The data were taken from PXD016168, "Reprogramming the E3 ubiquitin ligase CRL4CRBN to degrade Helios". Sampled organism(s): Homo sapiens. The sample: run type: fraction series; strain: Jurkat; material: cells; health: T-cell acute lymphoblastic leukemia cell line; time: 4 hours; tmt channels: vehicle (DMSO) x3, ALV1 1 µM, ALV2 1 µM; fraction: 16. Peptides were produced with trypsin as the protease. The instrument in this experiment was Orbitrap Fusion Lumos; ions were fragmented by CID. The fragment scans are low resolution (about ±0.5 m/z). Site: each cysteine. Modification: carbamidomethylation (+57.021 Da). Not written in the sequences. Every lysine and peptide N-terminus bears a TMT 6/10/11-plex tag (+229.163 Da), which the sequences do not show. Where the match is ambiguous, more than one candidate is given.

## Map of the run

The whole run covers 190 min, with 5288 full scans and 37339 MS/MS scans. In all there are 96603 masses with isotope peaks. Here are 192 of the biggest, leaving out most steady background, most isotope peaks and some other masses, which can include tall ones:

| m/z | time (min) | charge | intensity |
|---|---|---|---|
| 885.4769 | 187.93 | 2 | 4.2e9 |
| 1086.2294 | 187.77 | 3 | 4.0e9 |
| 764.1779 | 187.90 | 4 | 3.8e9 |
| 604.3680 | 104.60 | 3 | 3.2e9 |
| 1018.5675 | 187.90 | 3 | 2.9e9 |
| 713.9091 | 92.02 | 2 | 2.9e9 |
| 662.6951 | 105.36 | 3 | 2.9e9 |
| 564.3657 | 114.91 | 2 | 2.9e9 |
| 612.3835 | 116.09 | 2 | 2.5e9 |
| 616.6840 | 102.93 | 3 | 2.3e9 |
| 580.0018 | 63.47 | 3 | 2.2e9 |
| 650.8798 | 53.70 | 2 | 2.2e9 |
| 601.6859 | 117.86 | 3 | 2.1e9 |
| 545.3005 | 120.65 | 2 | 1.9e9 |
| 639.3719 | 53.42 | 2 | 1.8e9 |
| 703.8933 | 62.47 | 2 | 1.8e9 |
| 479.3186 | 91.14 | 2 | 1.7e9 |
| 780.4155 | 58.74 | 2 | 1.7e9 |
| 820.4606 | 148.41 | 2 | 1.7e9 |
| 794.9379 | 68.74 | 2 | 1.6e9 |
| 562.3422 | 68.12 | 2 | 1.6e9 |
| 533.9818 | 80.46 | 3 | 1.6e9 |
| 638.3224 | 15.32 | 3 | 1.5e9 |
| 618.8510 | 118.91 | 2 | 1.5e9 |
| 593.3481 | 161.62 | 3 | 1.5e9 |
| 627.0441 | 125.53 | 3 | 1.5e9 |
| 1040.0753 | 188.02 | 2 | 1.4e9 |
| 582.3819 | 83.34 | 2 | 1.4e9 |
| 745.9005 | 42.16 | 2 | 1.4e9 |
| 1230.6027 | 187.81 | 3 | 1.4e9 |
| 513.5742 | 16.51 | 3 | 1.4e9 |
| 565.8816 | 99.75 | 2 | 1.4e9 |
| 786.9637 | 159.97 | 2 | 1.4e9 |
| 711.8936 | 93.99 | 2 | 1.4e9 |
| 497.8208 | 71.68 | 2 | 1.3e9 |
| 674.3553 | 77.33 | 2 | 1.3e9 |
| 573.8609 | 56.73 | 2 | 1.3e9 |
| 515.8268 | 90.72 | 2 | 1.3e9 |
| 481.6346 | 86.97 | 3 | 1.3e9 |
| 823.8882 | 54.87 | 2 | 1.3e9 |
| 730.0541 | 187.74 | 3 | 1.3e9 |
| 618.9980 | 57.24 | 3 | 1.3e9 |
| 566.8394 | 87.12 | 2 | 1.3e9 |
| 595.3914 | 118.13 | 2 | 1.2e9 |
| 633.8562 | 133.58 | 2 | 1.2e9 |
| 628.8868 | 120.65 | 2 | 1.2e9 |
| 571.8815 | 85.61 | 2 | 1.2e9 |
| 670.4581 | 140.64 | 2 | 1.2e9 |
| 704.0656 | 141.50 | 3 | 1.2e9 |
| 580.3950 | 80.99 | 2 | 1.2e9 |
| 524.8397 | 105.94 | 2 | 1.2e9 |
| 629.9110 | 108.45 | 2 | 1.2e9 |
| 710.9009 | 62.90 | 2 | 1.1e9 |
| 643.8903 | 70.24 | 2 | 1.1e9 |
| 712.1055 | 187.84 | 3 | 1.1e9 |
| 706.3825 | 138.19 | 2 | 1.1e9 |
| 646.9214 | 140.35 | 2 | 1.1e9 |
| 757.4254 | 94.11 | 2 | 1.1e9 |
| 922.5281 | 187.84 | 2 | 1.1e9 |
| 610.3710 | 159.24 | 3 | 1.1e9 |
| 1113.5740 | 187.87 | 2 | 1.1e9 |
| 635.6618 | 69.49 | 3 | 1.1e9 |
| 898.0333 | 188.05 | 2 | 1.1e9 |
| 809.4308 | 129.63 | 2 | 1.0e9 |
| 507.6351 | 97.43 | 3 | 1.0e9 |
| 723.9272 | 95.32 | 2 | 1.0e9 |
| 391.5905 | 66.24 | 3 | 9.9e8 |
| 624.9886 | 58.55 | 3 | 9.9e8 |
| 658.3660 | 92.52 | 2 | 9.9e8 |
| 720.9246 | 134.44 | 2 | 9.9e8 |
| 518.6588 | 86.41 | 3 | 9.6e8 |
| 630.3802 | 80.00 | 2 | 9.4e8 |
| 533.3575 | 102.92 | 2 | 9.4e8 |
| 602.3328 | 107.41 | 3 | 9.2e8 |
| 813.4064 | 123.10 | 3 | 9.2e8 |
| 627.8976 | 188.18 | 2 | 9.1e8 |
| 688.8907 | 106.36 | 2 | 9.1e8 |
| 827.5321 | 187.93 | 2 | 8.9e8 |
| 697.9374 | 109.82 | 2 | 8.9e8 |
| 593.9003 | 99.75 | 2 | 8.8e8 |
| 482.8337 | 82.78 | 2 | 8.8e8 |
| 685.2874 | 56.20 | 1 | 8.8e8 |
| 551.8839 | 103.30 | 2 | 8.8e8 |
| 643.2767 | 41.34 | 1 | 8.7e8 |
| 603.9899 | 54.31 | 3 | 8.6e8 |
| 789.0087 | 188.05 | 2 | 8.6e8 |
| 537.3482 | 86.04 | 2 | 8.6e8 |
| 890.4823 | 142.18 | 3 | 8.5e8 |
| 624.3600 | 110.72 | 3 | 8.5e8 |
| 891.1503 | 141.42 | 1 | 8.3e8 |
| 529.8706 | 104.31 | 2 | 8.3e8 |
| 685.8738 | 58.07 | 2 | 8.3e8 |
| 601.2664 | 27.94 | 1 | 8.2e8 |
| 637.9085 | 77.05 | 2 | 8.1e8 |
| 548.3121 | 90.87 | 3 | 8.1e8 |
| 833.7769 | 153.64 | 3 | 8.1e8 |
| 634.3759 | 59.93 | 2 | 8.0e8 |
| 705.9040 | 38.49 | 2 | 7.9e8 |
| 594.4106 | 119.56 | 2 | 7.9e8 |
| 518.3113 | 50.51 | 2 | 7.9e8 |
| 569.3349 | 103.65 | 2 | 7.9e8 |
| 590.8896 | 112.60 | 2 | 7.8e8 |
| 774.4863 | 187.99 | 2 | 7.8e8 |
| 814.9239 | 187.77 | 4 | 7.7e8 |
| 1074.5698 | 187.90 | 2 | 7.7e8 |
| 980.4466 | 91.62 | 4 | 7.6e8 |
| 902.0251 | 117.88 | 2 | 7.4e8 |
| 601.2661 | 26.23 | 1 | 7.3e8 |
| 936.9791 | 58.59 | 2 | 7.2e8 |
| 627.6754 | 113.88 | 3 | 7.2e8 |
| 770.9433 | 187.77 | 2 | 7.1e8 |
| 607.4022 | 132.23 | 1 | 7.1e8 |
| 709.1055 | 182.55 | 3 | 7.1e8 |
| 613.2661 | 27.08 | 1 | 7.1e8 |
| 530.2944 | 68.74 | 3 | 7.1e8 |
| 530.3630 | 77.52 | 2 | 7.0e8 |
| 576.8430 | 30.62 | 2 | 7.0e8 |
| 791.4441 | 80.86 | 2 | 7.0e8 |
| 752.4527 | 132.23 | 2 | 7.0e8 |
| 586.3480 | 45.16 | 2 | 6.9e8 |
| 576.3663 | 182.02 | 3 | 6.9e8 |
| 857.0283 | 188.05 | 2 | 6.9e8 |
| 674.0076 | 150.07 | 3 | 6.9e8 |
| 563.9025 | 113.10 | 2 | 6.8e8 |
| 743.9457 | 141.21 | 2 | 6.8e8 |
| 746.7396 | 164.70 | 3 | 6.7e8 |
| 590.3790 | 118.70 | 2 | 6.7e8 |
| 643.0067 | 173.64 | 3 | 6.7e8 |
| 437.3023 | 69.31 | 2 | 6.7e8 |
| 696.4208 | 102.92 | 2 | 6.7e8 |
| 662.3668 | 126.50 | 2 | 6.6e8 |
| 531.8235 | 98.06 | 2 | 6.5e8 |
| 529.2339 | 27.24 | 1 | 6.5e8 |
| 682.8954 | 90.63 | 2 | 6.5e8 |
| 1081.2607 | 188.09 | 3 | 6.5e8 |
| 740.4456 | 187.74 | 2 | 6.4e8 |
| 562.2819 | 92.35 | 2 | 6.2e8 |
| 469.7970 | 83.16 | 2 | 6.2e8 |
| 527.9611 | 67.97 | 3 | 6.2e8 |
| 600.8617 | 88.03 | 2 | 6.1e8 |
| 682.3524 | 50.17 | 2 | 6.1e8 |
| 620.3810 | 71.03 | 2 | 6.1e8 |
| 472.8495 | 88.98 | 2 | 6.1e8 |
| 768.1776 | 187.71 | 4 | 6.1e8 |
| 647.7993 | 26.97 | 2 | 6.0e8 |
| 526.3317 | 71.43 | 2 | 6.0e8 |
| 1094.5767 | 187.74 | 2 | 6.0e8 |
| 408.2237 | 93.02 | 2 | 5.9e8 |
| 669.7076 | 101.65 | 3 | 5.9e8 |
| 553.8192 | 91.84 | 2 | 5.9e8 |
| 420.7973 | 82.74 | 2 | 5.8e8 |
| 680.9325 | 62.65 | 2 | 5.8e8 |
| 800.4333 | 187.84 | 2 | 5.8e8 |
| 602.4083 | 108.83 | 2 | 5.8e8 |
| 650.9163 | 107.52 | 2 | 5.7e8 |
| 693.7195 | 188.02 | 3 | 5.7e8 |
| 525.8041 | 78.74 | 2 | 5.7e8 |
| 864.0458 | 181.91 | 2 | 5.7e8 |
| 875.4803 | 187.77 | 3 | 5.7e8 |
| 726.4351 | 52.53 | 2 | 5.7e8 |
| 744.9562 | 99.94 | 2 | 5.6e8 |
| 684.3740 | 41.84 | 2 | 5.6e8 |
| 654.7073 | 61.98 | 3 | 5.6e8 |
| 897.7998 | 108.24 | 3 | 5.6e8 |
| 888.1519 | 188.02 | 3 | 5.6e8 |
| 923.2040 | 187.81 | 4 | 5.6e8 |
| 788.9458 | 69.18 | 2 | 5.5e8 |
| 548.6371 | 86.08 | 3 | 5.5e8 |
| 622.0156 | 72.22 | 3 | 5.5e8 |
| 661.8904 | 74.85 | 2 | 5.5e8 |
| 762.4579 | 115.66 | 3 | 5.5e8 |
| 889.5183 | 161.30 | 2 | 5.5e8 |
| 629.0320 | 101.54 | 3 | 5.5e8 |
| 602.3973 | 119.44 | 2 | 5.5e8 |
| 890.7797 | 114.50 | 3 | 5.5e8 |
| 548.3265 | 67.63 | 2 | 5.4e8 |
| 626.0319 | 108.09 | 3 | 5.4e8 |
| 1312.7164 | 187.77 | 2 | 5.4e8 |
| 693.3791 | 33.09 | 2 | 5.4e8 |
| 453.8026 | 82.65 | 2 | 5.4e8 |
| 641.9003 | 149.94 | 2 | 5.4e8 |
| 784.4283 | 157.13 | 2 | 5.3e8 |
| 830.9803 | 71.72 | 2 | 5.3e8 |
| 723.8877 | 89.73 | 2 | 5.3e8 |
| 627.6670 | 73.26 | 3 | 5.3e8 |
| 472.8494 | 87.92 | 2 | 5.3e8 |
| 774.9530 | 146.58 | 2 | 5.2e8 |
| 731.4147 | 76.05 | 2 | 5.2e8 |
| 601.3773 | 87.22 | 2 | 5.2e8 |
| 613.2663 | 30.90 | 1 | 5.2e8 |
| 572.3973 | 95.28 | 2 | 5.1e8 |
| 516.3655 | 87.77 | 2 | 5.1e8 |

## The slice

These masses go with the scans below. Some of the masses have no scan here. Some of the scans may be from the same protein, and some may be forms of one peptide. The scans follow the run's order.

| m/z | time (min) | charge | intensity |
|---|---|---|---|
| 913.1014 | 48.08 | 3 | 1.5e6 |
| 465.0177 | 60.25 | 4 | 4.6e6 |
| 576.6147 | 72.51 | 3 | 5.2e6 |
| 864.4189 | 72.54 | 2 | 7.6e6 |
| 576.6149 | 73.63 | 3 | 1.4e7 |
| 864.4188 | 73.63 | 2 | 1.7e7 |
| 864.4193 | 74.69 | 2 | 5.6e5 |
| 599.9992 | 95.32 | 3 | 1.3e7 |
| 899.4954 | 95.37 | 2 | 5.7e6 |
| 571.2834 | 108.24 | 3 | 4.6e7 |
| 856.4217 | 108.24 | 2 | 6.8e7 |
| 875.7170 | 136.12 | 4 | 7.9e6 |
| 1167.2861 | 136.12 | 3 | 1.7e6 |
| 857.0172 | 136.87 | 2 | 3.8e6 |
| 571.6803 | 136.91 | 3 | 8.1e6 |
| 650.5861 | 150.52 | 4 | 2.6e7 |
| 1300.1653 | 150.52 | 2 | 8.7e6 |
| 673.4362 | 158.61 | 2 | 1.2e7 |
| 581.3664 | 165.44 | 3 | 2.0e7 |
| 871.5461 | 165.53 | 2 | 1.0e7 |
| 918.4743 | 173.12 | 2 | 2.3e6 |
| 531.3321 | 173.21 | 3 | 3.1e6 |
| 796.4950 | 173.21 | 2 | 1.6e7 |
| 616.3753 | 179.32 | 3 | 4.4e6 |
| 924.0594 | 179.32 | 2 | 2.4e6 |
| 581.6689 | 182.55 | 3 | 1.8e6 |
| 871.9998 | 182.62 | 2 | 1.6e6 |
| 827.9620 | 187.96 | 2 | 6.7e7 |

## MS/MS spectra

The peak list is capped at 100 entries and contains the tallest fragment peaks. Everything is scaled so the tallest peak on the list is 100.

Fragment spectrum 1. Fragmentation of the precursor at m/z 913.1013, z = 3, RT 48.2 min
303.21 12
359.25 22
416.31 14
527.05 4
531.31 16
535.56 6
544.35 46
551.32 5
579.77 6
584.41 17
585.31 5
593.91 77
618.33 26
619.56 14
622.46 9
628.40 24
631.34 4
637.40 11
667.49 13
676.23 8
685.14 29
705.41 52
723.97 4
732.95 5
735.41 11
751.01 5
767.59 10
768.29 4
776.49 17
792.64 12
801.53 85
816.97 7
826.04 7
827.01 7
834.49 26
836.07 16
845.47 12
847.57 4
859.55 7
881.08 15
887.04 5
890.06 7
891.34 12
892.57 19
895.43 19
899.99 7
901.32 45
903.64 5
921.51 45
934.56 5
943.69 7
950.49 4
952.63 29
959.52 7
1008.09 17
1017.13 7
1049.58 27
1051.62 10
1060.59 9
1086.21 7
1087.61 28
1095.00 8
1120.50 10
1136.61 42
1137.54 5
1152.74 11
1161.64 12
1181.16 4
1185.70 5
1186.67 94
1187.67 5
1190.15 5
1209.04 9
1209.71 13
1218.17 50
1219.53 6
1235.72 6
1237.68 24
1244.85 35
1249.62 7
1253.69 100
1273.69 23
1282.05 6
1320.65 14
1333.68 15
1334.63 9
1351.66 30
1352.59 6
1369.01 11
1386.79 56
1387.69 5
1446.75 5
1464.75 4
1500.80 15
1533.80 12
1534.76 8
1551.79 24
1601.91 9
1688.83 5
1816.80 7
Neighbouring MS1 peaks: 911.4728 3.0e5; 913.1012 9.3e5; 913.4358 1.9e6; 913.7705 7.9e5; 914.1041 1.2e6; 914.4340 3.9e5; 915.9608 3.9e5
Top hit: EPQTCNQVSLNTSQSESSDLAGR, high, 99%
Protein: Bridge-like lipid transfer protein family member 3B (BLTP3B, A0JNW5)
Identified fragments: 303.21 [y3], 359.25 [b1], 416.31 [y4], 531.31 [y5], 544.35 [b7++], 584.41 [b3], 585.31 [b3 13C], 593.91 [b8++], 618.33 [y6], 637.40 [b9++], 667.49 [b4-H2O or y13-H2O++], 676.23 [y13++], 705.41 [y7], 723.97 [y14-H2O++], 732.95 [y14++], 751.01 [b11++], 767.59 [y15-H2O++], 776.49 [y15++], 792.64 [b12-H2O++], 801.53 [b12++], 816.97 [y16-H2O++], 826.04 [y16++], 834.49 [y8], 836.07 [b13-H2O++], 845.47 [b5], 881.08 [y17-H2O++], 890.06 [y17++], 899.99 [b14-H2O++], 921.51 [y9], 943.69 [b15-H2O++], 952.63 [b15++], 959.52 [b6], 1008.09 [b16-H2O++], 1017.13 [b16++], 1049.58 [y10], 1051.62 [b17-H2O++], 1060.59 [b17++], 1087.61 [b7], 1095.00 [b18-H2O++], 1136.61 [y11], 1137.54 [y11 13C], 1152.74 [b19-H2O++], 1161.64 [b19++], 1181.16 [y22-H2O++], 1186.67 [b8], 1187.67 [b8 13C], 1190.15 [y22++], 1209.04 [b20-H2O++], 1218.17 [b20++], 1237.68 [y12], 1244.85 [b21-H2O++], 1253.69 [b21++], 1273.69 [b9], 1333.68 [y13-H2O], 1334.63 [y13-H2O 13C], 1351.66 [y13], 1352.59 [y13 13C], 1386.79 [b10], 1387.69 [b10 13C], 1446.75 [y14-H2O], 1464.75 [y14], 1500.80 [b11], 1533.80 [y15-H2O], 1534.76 [y15-H2O 13C], 1551.79 [y15], 1601.91 [b12], 1688.83 [b13], 1816.80 [b14]

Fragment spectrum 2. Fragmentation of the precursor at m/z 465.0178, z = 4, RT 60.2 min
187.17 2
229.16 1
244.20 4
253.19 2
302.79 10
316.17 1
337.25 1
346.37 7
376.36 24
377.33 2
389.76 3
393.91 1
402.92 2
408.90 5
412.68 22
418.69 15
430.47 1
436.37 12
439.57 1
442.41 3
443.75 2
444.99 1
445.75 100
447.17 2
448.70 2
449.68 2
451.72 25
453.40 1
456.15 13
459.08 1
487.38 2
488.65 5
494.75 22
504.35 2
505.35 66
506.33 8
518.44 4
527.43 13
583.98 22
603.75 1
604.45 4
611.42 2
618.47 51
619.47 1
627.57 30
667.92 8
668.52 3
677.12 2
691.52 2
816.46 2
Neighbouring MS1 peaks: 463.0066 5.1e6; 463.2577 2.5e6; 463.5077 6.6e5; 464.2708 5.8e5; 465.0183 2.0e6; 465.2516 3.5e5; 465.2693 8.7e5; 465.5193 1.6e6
Top hit: HEQGLSTALSVEK, high, 98%
Protein: Splicing factor 45 (RBM17, Q96I25)
Identified fragments: 253.19 [y2++], 302.79 [y3++], 346.37 [y4++], 376.36 [y1], 377.33 [y1 13C], 402.92 [y5++], 487.38 [y2-H2O], 505.35 [y2], 506.33 [y2 13C], 518.44 [b8-H2O++], 527.43 [b8++], 583.98 [b9++], 604.45 [y3], 618.47 [b10-H2O++], 627.57 [b10++], 667.92 [b11-H2O++], 677.12 [b11++], 691.52 [y4]

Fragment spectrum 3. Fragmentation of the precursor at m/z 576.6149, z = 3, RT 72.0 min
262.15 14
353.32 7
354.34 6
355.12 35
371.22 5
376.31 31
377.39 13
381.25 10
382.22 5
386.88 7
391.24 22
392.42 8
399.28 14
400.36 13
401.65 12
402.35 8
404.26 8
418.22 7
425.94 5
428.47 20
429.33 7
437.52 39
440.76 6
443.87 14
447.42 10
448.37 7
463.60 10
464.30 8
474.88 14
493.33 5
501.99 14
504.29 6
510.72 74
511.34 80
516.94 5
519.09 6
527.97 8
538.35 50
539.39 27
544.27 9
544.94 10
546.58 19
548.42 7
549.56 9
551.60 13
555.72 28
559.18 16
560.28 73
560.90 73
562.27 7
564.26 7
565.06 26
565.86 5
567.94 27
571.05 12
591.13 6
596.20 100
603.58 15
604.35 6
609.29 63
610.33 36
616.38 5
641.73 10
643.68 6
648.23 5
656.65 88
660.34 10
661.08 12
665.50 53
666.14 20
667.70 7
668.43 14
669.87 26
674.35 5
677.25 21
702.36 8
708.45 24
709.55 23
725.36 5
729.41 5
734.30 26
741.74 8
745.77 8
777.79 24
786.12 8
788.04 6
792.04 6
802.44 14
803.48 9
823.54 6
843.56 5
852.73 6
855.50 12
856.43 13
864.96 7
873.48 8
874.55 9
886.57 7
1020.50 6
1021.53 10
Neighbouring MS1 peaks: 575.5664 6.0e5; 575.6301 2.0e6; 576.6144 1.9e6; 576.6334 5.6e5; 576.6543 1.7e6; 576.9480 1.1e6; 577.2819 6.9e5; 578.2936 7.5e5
Top hit: GMPTGEAM(ox)VAFESR, fairly high, 90%
Protein: RNA-binding protein 12 (RBM12, Q9NTZ6)
Identified fragments: 262.15 [y2], 391.24 [y3], 392.42 [y3 13C], 418.22 [b2], 428.47 [y7++ or b7-H2O++], 437.52 [b7++], 501.99 [b8-H2O++], 510.72 [b8++], 538.35 [y4], 560.28 [b9++], 596.20 [b10++], 609.29 [y5], 616.38 [b4], 708.45 [y6], 734.30 [b12++], 777.79 [b13++], 802.44 [b6], 803.48 [b6 13C], 855.50 [y7], 873.48 [b7], 1020.50 [b8]

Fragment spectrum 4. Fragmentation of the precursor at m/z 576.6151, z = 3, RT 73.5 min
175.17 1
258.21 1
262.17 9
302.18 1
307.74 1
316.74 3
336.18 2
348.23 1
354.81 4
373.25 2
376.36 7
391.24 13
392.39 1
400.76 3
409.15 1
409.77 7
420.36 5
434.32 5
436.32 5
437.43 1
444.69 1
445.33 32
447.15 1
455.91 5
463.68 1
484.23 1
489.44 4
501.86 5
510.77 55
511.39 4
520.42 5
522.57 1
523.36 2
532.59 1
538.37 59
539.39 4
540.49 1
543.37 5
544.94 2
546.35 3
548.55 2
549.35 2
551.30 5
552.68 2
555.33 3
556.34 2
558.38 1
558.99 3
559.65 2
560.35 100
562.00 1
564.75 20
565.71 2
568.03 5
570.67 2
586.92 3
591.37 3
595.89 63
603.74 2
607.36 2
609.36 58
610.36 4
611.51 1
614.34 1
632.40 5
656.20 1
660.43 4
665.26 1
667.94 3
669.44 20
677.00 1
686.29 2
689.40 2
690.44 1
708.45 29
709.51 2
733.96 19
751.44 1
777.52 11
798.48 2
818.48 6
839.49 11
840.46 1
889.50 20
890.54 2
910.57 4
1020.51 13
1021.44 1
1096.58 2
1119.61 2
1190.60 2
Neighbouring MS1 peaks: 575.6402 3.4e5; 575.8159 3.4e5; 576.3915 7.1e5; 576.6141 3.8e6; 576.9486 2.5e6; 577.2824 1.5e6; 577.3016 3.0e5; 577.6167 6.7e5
Same precursor as scan 3. A modification may sit on another residue here, which would move the fragments between the two sites. Shared peaks include scan 3's b10++, b12++, b13++, y2, y3, y4, y5 and y6.
Top hit: GM(ox)PTGEAMVAFESR, high, 99%
Protein: RNA-binding protein 12 (RBM12, Q9NTZ6)
Identified fragments: 262.17 [y2], 354.81 [y6++], 391.24 [y3], 392.39 [y3 13C], 420.36 [y7++], 434.32 [b2], 436.32 [b7-H2O++], 445.33 [b7++], 455.91 [y8++], 501.86 [b8-H2O++], 510.77 [b8++], 538.37 [y4], 539.39 [y4 13C], 551.30 [b9-H2O++], 560.35 [b9++], 586.92 [b10-H2O++], 591.37 [y5-H2O], 595.89 [b10++], 609.36 [y5], 610.36 [y5 13C], 632.40 [b4], 660.43 [b11-H2O++], 669.44 [b11++], 708.45 [y6], 709.51 [y6 13C], 733.96 [b12++], 777.52 [b13++], 818.48 [b6], 839.49 [y7], 840.46 [y7 13C], 889.50 [b7], 890.54 [b7 13C], 910.57 [y8], 1020.51 [b8], 1021.44 [b8 13C]

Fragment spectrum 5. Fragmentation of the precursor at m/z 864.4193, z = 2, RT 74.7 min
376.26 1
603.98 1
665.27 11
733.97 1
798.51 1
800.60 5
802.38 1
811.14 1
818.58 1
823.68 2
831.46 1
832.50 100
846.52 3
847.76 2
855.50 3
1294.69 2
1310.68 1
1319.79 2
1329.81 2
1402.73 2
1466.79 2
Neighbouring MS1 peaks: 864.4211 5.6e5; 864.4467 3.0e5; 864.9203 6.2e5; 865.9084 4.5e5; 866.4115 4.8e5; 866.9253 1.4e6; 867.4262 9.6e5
Top hit: GMPTGEAM(ox)VAFESR, fairly high, 85%; else another sequence or form, very low, 15%
Protein: RNA-binding protein 12 (RBM12, Q9NTZ6)
Identified fragments: 1319.79 [b11-H2O], 1466.79 [b12]

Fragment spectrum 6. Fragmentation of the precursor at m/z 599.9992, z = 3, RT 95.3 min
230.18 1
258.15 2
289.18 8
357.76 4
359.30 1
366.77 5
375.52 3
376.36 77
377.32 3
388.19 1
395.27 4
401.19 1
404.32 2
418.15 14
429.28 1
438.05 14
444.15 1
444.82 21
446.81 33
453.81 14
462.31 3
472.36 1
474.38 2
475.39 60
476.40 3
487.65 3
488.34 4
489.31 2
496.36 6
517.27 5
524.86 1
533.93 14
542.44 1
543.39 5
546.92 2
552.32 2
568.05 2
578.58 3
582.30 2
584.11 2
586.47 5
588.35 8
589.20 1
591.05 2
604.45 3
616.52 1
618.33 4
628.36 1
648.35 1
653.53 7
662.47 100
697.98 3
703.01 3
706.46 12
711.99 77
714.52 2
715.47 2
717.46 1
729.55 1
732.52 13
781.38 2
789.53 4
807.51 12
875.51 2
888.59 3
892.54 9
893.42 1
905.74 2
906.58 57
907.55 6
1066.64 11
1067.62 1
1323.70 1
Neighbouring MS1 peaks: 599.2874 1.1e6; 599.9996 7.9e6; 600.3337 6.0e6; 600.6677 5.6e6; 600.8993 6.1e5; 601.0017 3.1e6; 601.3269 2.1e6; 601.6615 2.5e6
Top hit: ELAYTVCQEVK, high, 99%
Protein: Tryptophan--tRNA ligase, mitochondrial (WARS2, Q9UGM6)
Identified fragments: 366.77 [y4++], 376.36 [y1], 377.32 [y1 13C], 395.27 [b5-H2O++], 404.32 [b5++], 438.05 [y5-H2O++], 444.82 [b6-H2O++], 446.81 [y5++], 453.81 [b6++], 475.39 [y2], 476.40 [y2 13C], 496.36 [y6++], 533.93 [b7++], 543.39 [b3], 586.47 [y3-H2O], 604.45 [y3], 653.53 [b9-H2O++], 662.47 [b9++], 703.01 [b10-H2O++], 706.46 [b4], 711.99 [b10++], 732.52 [y4], 789.53 [b5-H2O], 807.51 [b5], 875.51 [y5-NH3], 888.59 [b6-H2O], 892.54 [y5], 893.42 [y5 13C], 906.58 [b6], 907.55 [b6 13C], 1066.64 [b7], 1067.62 [b7 13C], 1323.70 [b9]

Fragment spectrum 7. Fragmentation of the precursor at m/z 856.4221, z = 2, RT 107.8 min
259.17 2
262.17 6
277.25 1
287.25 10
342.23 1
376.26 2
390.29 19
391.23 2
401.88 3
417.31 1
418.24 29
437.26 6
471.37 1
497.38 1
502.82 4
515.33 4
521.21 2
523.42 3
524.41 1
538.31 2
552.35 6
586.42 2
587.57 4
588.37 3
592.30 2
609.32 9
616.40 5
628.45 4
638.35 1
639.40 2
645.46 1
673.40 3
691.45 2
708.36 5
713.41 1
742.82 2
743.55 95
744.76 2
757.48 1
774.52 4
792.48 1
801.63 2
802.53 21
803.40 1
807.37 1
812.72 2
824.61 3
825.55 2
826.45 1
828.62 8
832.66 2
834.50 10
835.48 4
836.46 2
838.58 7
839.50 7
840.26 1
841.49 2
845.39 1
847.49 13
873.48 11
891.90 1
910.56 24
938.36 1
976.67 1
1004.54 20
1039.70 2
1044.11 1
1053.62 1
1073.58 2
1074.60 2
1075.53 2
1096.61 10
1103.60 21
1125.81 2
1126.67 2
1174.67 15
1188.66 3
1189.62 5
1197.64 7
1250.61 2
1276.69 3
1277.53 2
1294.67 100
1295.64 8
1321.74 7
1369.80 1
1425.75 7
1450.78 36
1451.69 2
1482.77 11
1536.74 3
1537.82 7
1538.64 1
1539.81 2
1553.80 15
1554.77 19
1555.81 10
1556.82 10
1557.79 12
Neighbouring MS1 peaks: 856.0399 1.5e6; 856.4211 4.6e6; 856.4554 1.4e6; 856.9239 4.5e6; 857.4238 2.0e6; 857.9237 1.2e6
Against scan 3, this peptide measures about 15.99 Da lighter. The peaks in common include scan 3's b2, b4, b6, b7, y2, y4, y5 and y6. Moved by the same mass: that scan's b8 to 1004.54, y7 to 839.50.
Top hit: GMPTGEAMVAFESR, high, 99%
Protein: RNA-binding protein 12 (RBM12, Q9NTZ6)
Identified fragments: 262.17 [y2], 287.25 [b1], 390.29 [a2], 418.24 [b2], 515.33 [b3], 521.21 [y4-NH3], 538.31 [y4], 609.32 [y5], 616.40 [b4], 673.40 [b5], 691.45 [y6-NH3], 708.36 [y6], 774.52 [a6], 802.53 [b6], 803.40 [b6 13C], 839.50 [y7], 847.49 [precursor-H2O++], 873.48 [b7], 910.56 [y8], 1004.54 [b8], 1096.61 [y10], 1103.60 [b9], 1174.67 [b10], 1197.64 [y11], 1276.69 [y12-H2O], 1277.53 [y12-H2O 13C], 1294.67 [y12], 1295.64 [y12 13C], 1321.74 [b11], 1425.75 [y13], 1450.78 [b12], 1451.69 [b12 13C], 1537.82 [b13], 1538.64 [b13 13C]

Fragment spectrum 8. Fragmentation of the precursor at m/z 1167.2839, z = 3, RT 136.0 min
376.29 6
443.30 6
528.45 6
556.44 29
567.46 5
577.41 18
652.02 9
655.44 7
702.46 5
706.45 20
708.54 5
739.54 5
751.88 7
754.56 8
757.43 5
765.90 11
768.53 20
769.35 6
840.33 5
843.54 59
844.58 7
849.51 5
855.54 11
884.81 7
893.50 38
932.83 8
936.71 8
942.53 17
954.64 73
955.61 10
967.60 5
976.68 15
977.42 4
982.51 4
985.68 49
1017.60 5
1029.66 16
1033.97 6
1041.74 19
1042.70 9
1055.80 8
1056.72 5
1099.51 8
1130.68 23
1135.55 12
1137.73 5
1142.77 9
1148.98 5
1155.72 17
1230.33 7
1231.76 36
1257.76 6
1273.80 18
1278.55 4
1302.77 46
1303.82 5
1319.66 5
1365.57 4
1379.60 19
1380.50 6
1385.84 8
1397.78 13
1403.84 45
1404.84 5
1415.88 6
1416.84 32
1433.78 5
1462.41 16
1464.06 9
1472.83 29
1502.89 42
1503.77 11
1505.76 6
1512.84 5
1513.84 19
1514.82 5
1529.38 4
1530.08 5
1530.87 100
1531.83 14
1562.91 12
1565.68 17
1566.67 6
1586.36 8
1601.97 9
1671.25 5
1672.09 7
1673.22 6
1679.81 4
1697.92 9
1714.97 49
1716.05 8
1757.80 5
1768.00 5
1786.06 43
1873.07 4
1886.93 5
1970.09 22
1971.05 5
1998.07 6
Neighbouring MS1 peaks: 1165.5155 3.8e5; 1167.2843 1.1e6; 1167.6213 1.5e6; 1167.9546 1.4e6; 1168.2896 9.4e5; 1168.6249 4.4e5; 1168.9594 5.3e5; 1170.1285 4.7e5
Top hit: VNLPTTVSNFNNPSPSVVTATTSVHESNK, high, 99%
Protein: RNA-binding protein 12 (RBM12, Q9NTZ6)
Identified fragments: 376.29 [y1], 443.30 [b2], 528.45 [a3], 556.44 [b3], 577.41 [y3], 652.02 [y10++ or b10++], 702.46 [y11++], 706.45 [y4], 754.56 [b5], 843.54 [y5], 844.58 [y5 13C], 855.54 [b6], 893.50 [y15++], 936.71 [b7-H2O], 942.53 [y6], 954.64 [b7], 955.61 [b7 13C], 985.68 [y17++], 1029.66 [y7], 1041.74 [b8], 1099.51 [y19++ or b19++], 1130.68 [y8], 1135.55 [b20++], 1137.73 [b9-H2O], 1155.72 [b9], 1230.33 [y21++], 1231.76 [y9], 1273.80 [y22++], 1302.77 [y10 or b10], 1385.84 [y11-H2O], 1397.78 [b25++], 1403.84 [y11], 1404.84 [y11 13C], 1416.84 [b11], 1462.41 [b26++], 1464.06 [y26-H2O++], 1472.83 [y26++], 1502.89 [y12], 1503.77 [y12 13C], 1505.76 [b27++], 1512.84 [b12-H2O], 1513.84 [b12-NH3], 1514.82 [b12-NH3 13C], 1529.38 [y27++], 1530.87 [b12], 1531.83 [b12 13C], 1562.91 [b28++], 1586.36 [y28++], 1601.97 [y13], 1697.92 [b14-NH3], 1714.97 [b14], 1716.05 [b14 13C], 1768.00 [y15-H2O], 1786.06 [y15], 1873.07 [y16], 1970.09 [y17], 1971.05 [y17 13C], 1998.07 [b17]

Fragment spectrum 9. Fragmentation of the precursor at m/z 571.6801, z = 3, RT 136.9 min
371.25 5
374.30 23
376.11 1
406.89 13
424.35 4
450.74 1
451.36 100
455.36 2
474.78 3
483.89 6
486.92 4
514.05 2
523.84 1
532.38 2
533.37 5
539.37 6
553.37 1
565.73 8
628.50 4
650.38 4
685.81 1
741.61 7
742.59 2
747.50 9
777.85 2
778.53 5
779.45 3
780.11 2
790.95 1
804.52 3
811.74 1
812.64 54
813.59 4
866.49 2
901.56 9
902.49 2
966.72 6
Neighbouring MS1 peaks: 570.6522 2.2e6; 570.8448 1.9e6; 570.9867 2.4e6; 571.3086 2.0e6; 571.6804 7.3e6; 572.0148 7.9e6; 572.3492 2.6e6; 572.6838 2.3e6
Top hit: LTLALAPGPPPPPSR, high, 99%
Protein: Proline-rich protein 36 (PRR36, Q9H6K5)
Identified fragments: 374.30 [y7++], 406.89 [b6++], 451.36 [y9++], 483.89 [b8++], 486.92 [y10++], 539.37 [b3-H2O], 628.50 [b4], 650.38 [y6], 741.61 [b5], 742.59 [b5 13C], 747.50 [y7], 804.52 [y8], 812.64 [b6], 813.59 [b6 13C], 901.56 [y9], 902.49 [y9 13C], 966.72 [b8]

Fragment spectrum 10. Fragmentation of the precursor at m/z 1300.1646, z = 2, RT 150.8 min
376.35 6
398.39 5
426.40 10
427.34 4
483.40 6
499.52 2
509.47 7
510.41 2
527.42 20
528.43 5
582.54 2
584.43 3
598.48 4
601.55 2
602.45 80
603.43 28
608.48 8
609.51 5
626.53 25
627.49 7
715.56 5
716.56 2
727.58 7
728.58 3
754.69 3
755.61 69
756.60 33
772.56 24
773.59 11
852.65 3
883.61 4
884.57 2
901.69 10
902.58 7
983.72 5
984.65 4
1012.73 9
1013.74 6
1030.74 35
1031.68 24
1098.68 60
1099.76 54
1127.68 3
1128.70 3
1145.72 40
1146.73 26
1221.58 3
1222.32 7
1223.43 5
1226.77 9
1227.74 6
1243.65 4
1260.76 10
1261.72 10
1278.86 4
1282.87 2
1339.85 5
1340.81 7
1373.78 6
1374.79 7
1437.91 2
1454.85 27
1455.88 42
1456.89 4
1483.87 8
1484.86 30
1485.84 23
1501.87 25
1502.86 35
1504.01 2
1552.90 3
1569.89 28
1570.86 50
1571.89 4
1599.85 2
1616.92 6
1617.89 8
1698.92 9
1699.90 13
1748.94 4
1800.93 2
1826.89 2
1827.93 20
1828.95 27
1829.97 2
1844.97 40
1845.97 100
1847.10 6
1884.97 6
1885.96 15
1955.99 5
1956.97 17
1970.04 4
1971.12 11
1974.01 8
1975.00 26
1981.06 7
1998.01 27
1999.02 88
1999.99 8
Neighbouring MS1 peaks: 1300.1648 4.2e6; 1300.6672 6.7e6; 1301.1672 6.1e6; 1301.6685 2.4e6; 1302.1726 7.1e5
Top hit: PVTVEPMDQLDDEEGLPEK, high, 99%
Protein: Non-POU domain-containing octamer-binding protein (NONO, Q15233)
Identified fragments: 376.35 [y1], 398.39 [a2], 426.40 [b2], 427.34 [b2 13C], 499.52 [a3], 509.47 [b3-H2O], 527.42 [b3], 528.43 [b3 13C], 584.43 [y3-H2O], 598.48 [a4], 602.45 [y3], 603.43 [y3 13C], 608.48 [b4-H2O], 626.53 [b4], 627.49 [b4 13C], 715.56 [y4], 716.56 [y4 13C], 727.58 [a5], 755.61 [b5], 756.60 [b5 13C], 772.56 [y5], 773.59 [y5 13C], 852.65 [b6], 883.61 [y6-H2O], 901.69 [y6], 902.58 [y6 13C], 983.72 [b7], 984.65 [b7 13C], 1012.73 [y7-H2O], 1013.74 [y7-H2O 13C], 1030.74 [y7], 1031.68 [y7 13C], 1098.68 [b8], 1099.76 [b8 13C], 1127.68 [y8-H2O], 1128.70 [y8-NH3], 1145.72 [y8], 1146.73 [y8 13C], 1226.77 [b9], 1227.74 [b9 13C], 1243.65 [y9-NH3], 1260.76 [y9], 1261.72 [y9 13C], 1339.85 [b10], 1373.78 [y10], 1437.91 [b11-NH3], 1454.85 [b11], 1483.87 [y11-H2O], 1484.86 [y11-NH3], 1485.84 [y11-NH3 13C], 1501.87 [y11], 1552.90 [b12-NH3], 1569.89 [b12], 1599.85 [y12-NH3], 1616.92 [y12], 1698.92 [b13], 1826.89 [y14-H2O], 1827.93 [b14], 1828.95 [b14 13C], 1844.97 [y14], 1884.97 [b15], 1955.99 [y15-H2O], 1956.97 [y15-NH3], 1970.04 [a16], 1974.01 [y15], 1981.06 [b16-NH3], 1998.01 [b16]

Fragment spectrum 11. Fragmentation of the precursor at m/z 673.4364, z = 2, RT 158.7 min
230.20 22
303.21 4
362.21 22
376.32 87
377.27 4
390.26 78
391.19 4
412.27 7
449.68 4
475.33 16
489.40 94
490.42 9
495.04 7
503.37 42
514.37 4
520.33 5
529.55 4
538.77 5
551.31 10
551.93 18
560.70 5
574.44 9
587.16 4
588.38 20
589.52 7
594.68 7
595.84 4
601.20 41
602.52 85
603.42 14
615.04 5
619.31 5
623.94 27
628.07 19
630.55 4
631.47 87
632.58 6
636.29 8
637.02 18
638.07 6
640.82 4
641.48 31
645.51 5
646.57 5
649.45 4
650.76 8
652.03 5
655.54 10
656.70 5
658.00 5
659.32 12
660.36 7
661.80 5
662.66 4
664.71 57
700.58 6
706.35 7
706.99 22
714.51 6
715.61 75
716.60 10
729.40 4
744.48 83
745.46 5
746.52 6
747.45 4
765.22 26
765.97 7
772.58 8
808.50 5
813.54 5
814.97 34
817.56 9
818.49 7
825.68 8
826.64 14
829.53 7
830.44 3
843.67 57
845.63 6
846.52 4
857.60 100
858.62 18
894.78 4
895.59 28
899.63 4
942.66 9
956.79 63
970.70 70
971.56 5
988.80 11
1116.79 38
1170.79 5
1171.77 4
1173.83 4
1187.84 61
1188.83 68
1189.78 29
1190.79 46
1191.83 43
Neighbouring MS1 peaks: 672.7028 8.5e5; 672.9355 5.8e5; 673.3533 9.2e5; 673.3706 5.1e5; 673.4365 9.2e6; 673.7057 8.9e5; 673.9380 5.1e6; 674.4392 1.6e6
Top hit: CLQLLLK, high, 99%
Protein: tRNA (guanosine(18)-2'-O)-methyltransferase TARBP1 (TARBP1, Q13395)
Identified fragments: 362.21 [a1], 376.32 [y1], 377.27 [y1 13C], 390.26 [b1], 391.19 [b1 13C], 475.33 [a2], 489.40 [y2], 490.42 [y2 13C], 503.37 [b2], 602.52 [y3], 631.47 [b3], 632.58 [b3 13C], 664.71 [precursor-H2O++], 715.61 [y4], 716.60 [y4 13C], 744.48 [b4], 745.46 [b4 13C], 825.68 [y5-H2O], 826.64 [y5-NH3], 843.67 [y5], 857.60 [b5], 858.62 [b5 13C], 942.66 [a6], 956.79 [y6], 970.70 [b6], 971.56 [b6 13C]

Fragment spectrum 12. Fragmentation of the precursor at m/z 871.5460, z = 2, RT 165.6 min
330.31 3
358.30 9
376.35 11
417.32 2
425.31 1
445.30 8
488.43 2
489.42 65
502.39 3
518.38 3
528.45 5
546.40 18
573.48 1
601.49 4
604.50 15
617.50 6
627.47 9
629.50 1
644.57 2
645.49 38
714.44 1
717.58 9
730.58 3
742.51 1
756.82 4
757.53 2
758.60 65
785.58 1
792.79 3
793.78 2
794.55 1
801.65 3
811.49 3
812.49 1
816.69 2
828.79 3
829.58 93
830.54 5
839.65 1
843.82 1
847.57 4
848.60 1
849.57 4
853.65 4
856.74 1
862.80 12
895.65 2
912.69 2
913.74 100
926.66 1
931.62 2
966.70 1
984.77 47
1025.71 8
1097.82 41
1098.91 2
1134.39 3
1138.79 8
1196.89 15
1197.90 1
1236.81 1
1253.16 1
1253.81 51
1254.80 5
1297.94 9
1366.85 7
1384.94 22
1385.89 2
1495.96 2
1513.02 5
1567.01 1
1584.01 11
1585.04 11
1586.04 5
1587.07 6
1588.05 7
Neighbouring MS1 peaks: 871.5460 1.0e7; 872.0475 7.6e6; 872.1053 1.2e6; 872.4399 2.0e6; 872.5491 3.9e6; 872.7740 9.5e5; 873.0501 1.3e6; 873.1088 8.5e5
Top hit: QSTVLAPVIDLK, high, 99%
Protein: Splicing factor 45 (RBM17, Q96I25)
Identified fragments: 330.31 [a1], 358.30 [b1], 376.35 [y1], 417.32 [a2], 445.30 [b2], 489.42 [y2], 518.38 [a3], 528.45 [b3-H2O], 546.40 [b3], 604.50 [y3], 617.50 [a4], 627.47 [b4-H2O], 645.49 [b4], 717.58 [y4], 730.58 [a5], 758.60 [b5], 801.65 [a6], 811.49 [b6-H2O], 816.69 [y5], 829.58 [b6], 830.54 [b6 13C], 862.80 [precursor-H2O++], 913.74 [y6], 926.66 [b7], 984.77 [y7], 1025.71 [b8], 1097.82 [y8], 1098.91 [y8 13C], 1138.79 [b9], 1196.89 [y9], 1197.90 [y9 13C], 1253.81 [b10], 1254.80 [b10 13C], 1297.94 [y10], 1384.94 [y11], 1385.89 [y11 13C]

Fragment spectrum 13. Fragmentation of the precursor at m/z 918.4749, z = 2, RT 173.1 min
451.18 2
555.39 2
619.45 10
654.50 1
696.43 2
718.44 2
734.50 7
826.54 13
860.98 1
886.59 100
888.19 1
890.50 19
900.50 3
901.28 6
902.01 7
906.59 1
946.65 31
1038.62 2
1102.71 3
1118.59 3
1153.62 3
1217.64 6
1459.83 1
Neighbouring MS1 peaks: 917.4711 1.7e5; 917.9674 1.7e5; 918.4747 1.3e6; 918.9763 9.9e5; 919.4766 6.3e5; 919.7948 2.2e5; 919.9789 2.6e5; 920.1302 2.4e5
Top hit: M(ox)LEVGDPDDLAFLR, fairly high, 90%
Protein: Mannosyl-oligosaccharide glucosidase (MOGS, Q13724)
Identified fragments: 619.45 [b3 or y5], 718.44 [b4], 734.50 [y6], 890.50 [b6], 946.65 [y8], 1102.71 [b8], 1118.59 [y10], 1459.83 [y13]

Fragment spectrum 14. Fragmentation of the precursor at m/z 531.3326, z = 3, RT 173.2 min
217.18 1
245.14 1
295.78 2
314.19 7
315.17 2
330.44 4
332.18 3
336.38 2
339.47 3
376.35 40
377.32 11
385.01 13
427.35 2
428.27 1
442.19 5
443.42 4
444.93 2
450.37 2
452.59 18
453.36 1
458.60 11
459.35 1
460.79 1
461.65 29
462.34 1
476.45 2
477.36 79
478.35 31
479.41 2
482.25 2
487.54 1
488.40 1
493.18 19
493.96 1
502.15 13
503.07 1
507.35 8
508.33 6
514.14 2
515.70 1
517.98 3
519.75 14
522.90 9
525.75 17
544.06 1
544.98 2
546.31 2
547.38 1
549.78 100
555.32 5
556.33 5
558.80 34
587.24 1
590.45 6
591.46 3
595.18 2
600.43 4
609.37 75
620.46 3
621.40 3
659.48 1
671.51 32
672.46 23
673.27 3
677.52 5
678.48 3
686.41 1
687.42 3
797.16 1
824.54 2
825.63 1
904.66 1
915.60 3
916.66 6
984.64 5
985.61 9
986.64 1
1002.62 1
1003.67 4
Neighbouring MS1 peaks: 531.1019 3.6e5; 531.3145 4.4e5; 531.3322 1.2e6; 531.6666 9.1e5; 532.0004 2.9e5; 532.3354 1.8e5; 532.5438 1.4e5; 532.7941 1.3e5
Top hit: ITNIPFSITK, high, 99%
Protein: RNA-binding protein 12 (RBM12, Q9NTZ6)
Identified fragments: 339.47 [y4++], 376.35 [y1], 377.32 [y1 13C], 385.01 [b5++], 452.59 [y6-H2O++], 458.60 [b6++], 461.65 [y6++], 477.36 [y2], 478.35 [y2 13C], 502.15 [b7++], 517.98 [y7++], 525.75 [precursor-H2O+++], 558.80 [b8++], 590.45 [y3], 591.46 [y3 13C], 671.51 [b4], 677.52 [y4], 915.60 [b6], 984.64 [b7-H2O], 985.61 [b7-NH3], 986.64 [b7-NH3 13C]

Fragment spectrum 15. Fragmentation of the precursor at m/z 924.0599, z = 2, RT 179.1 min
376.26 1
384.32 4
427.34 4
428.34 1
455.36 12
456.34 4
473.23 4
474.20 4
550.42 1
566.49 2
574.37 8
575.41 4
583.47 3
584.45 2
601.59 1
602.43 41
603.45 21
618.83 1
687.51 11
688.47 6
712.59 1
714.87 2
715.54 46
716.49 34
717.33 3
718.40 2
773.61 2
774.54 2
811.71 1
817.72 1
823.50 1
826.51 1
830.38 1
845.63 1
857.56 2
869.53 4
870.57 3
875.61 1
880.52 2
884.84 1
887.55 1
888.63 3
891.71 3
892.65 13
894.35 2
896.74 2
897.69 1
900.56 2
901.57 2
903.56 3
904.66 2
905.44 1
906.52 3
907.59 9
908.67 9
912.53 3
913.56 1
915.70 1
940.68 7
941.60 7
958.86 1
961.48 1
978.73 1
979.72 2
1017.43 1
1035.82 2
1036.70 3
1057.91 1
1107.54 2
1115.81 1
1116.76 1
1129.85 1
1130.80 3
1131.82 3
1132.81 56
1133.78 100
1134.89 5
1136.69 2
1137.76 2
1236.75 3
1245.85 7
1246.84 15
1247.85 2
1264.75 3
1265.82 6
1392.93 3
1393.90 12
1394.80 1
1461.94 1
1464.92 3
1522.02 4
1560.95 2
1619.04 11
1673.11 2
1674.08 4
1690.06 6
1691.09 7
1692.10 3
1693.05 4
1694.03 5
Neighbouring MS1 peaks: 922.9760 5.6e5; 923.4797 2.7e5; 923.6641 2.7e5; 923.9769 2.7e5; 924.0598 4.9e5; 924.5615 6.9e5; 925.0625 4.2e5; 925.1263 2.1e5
Top hit: PGAFIPGAPVQPVVLR, high, 99%
Protein: Lysophosphatidylcholine acyltransferase 1 (LPCAT1, Q8NF37)
Identified fragments: 384.32 [b2], 427.34 [a3], 455.36 [b3], 456.34 [b3 13C], 574.37 [a4], 583.47 [y5], 602.43 [b4], 603.45 [b4 13C], 687.51 [a5], 715.54 [b5], 869.53 [b7], 907.59 [y8], 940.68 [b8], 1035.82 [y10], 1132.81 [y11], 1245.85 [y12], 1246.84 [b11-H2O], 1264.75 [b11], 1392.93 [y13], 1673.11 [b15]

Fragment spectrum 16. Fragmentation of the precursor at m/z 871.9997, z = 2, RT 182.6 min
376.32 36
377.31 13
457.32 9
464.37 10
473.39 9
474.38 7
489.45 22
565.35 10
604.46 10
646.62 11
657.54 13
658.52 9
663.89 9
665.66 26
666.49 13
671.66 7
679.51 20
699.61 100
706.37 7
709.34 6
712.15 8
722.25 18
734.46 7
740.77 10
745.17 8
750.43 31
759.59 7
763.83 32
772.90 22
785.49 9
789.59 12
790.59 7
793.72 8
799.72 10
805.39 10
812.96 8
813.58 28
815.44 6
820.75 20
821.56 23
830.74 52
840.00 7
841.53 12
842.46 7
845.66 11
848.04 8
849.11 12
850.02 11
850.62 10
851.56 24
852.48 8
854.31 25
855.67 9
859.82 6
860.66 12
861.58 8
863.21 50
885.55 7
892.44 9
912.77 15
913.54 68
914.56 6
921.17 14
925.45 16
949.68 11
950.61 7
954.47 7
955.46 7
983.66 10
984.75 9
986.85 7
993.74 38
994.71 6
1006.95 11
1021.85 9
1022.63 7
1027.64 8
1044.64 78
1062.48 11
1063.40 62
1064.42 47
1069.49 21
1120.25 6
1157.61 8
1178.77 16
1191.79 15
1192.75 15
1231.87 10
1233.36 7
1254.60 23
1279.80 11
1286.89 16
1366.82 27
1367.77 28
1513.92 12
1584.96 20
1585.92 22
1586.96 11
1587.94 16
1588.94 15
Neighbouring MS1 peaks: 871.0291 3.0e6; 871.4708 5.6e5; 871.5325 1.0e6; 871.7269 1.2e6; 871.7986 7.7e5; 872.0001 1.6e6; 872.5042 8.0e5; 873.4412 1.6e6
Top hit: FSTNAYMPLLK, high, 99%
Protein: tRNA (guanosine(18)-2'-O)-methyltransferase TARBP1 (TARBP1, Q13395)
Identified fragments: 376.32 [y1], 377.31 [b1], 464.37 [b2], 489.45 [y2], 565.35 [b3], 679.51 [b4], 699.61 [y4], 750.43 [b5], 813.58 [y5-NH3], 830.74 [y5], 863.21 [precursor-H2O++], 885.55 [a6], 913.54 [b6], 914.56 [b6 13C], 993.74 [y6], 994.71 [y6 13C], 1027.64 [b7-NH3], 1044.64 [b7], 1178.77 [y8], 1254.60 [b9], 1279.80 [y9], 1366.82 [y10], 1367.77 [b10]

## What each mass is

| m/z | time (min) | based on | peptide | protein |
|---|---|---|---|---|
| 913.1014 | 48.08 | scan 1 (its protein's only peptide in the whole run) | EPQTCNQVSLNTSQSESSDLAGR | BLTP3B (rests on one peptide) |
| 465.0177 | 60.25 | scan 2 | HEQGLSTALSVEK | RBM17 |
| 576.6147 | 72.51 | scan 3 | GMPTGEAM(ox)VAFESR | RBM12 |
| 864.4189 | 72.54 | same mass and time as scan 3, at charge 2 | GMPTGEAM(ox)VAFESR | RBM12 |
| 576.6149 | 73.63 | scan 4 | GM(ox)PTGEAMVAFESR | RBM12 |
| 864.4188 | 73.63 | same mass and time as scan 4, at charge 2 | GM(ox)PTGEAMVAFESR | RBM12 |
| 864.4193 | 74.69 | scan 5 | GMPTGEAM(ox)VAFESR | RBM12 |
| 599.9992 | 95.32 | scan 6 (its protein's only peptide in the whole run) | ELAYTVCQEVK | WARS2 (rests on one peptide) |
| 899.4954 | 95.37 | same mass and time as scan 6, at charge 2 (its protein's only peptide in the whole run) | ELAYTVCQEVK | WARS2 (rests on one peptide) |
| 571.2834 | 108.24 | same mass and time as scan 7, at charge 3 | GMPTGEAMVAFESR | RBM12 |
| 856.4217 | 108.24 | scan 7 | GMPTGEAMVAFESR | RBM12 |
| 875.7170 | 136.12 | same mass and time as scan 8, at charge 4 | VNLPTTVSNFNNPSPSVVTATTSVHESNK | RBM12 |
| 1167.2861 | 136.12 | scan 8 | VNLPTTVSNFNNPSPSVVTATTSVHESNK | RBM12 |
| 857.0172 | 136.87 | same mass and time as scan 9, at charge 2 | LTLALAPGPPPPPSR | PRR36 |
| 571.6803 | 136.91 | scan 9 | LTLALAPGPPPPPSR | PRR36 |
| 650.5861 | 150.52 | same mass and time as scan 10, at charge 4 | PVTVEPMDQLDDEEGLPEK | NONO |
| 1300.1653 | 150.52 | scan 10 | PVTVEPMDQLDDEEGLPEK | NONO |
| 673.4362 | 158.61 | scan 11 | CLQLLLK | TARBP1 |
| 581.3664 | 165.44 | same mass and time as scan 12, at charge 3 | QSTVLAPVIDLK | RBM17 |
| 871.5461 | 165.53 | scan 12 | QSTVLAPVIDLK | RBM17 |
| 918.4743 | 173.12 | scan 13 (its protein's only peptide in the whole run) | M(ox)LEVGDPDDLAFLR | MOGS (rests on one peptide) |
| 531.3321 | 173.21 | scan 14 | ITNIPFSITK | RBM12 |
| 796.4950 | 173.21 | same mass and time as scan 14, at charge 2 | ITNIPFSITK | RBM12 |
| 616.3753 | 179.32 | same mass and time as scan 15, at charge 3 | PGAFIPGAPVQPVVLR | LPCAT1 |
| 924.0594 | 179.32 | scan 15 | PGAFIPGAPVQPVVLR | LPCAT1 |
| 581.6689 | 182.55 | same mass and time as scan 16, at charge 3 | FSTNAYMPLLK | TARBP1 |
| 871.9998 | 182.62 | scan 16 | FSTNAYMPLLK | TARBP1 |
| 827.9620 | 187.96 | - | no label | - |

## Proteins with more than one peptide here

- Scans 2 and 12: 2 peptides of Splicing factor 45 (RBM17, Q96I25). These scans cover residues 47-58 and 257-269 of its 401 residues.
- Scans 3, 4, 5, 7, 8 and 14: 3 peptides of RNA-binding protein 12 (RBM12, Q9NTZ6). These scans cover residues 117-145, 548-557 and 894-907 of its 932 residues.
- Scans 11 and 16: 2 peptides of tRNA (guanosine(18)-2'-O)-methyltransferase TARBP1 (TARBP1, Q13395). These scans cover residues 677-687 and 691-697 of its 1621 residues.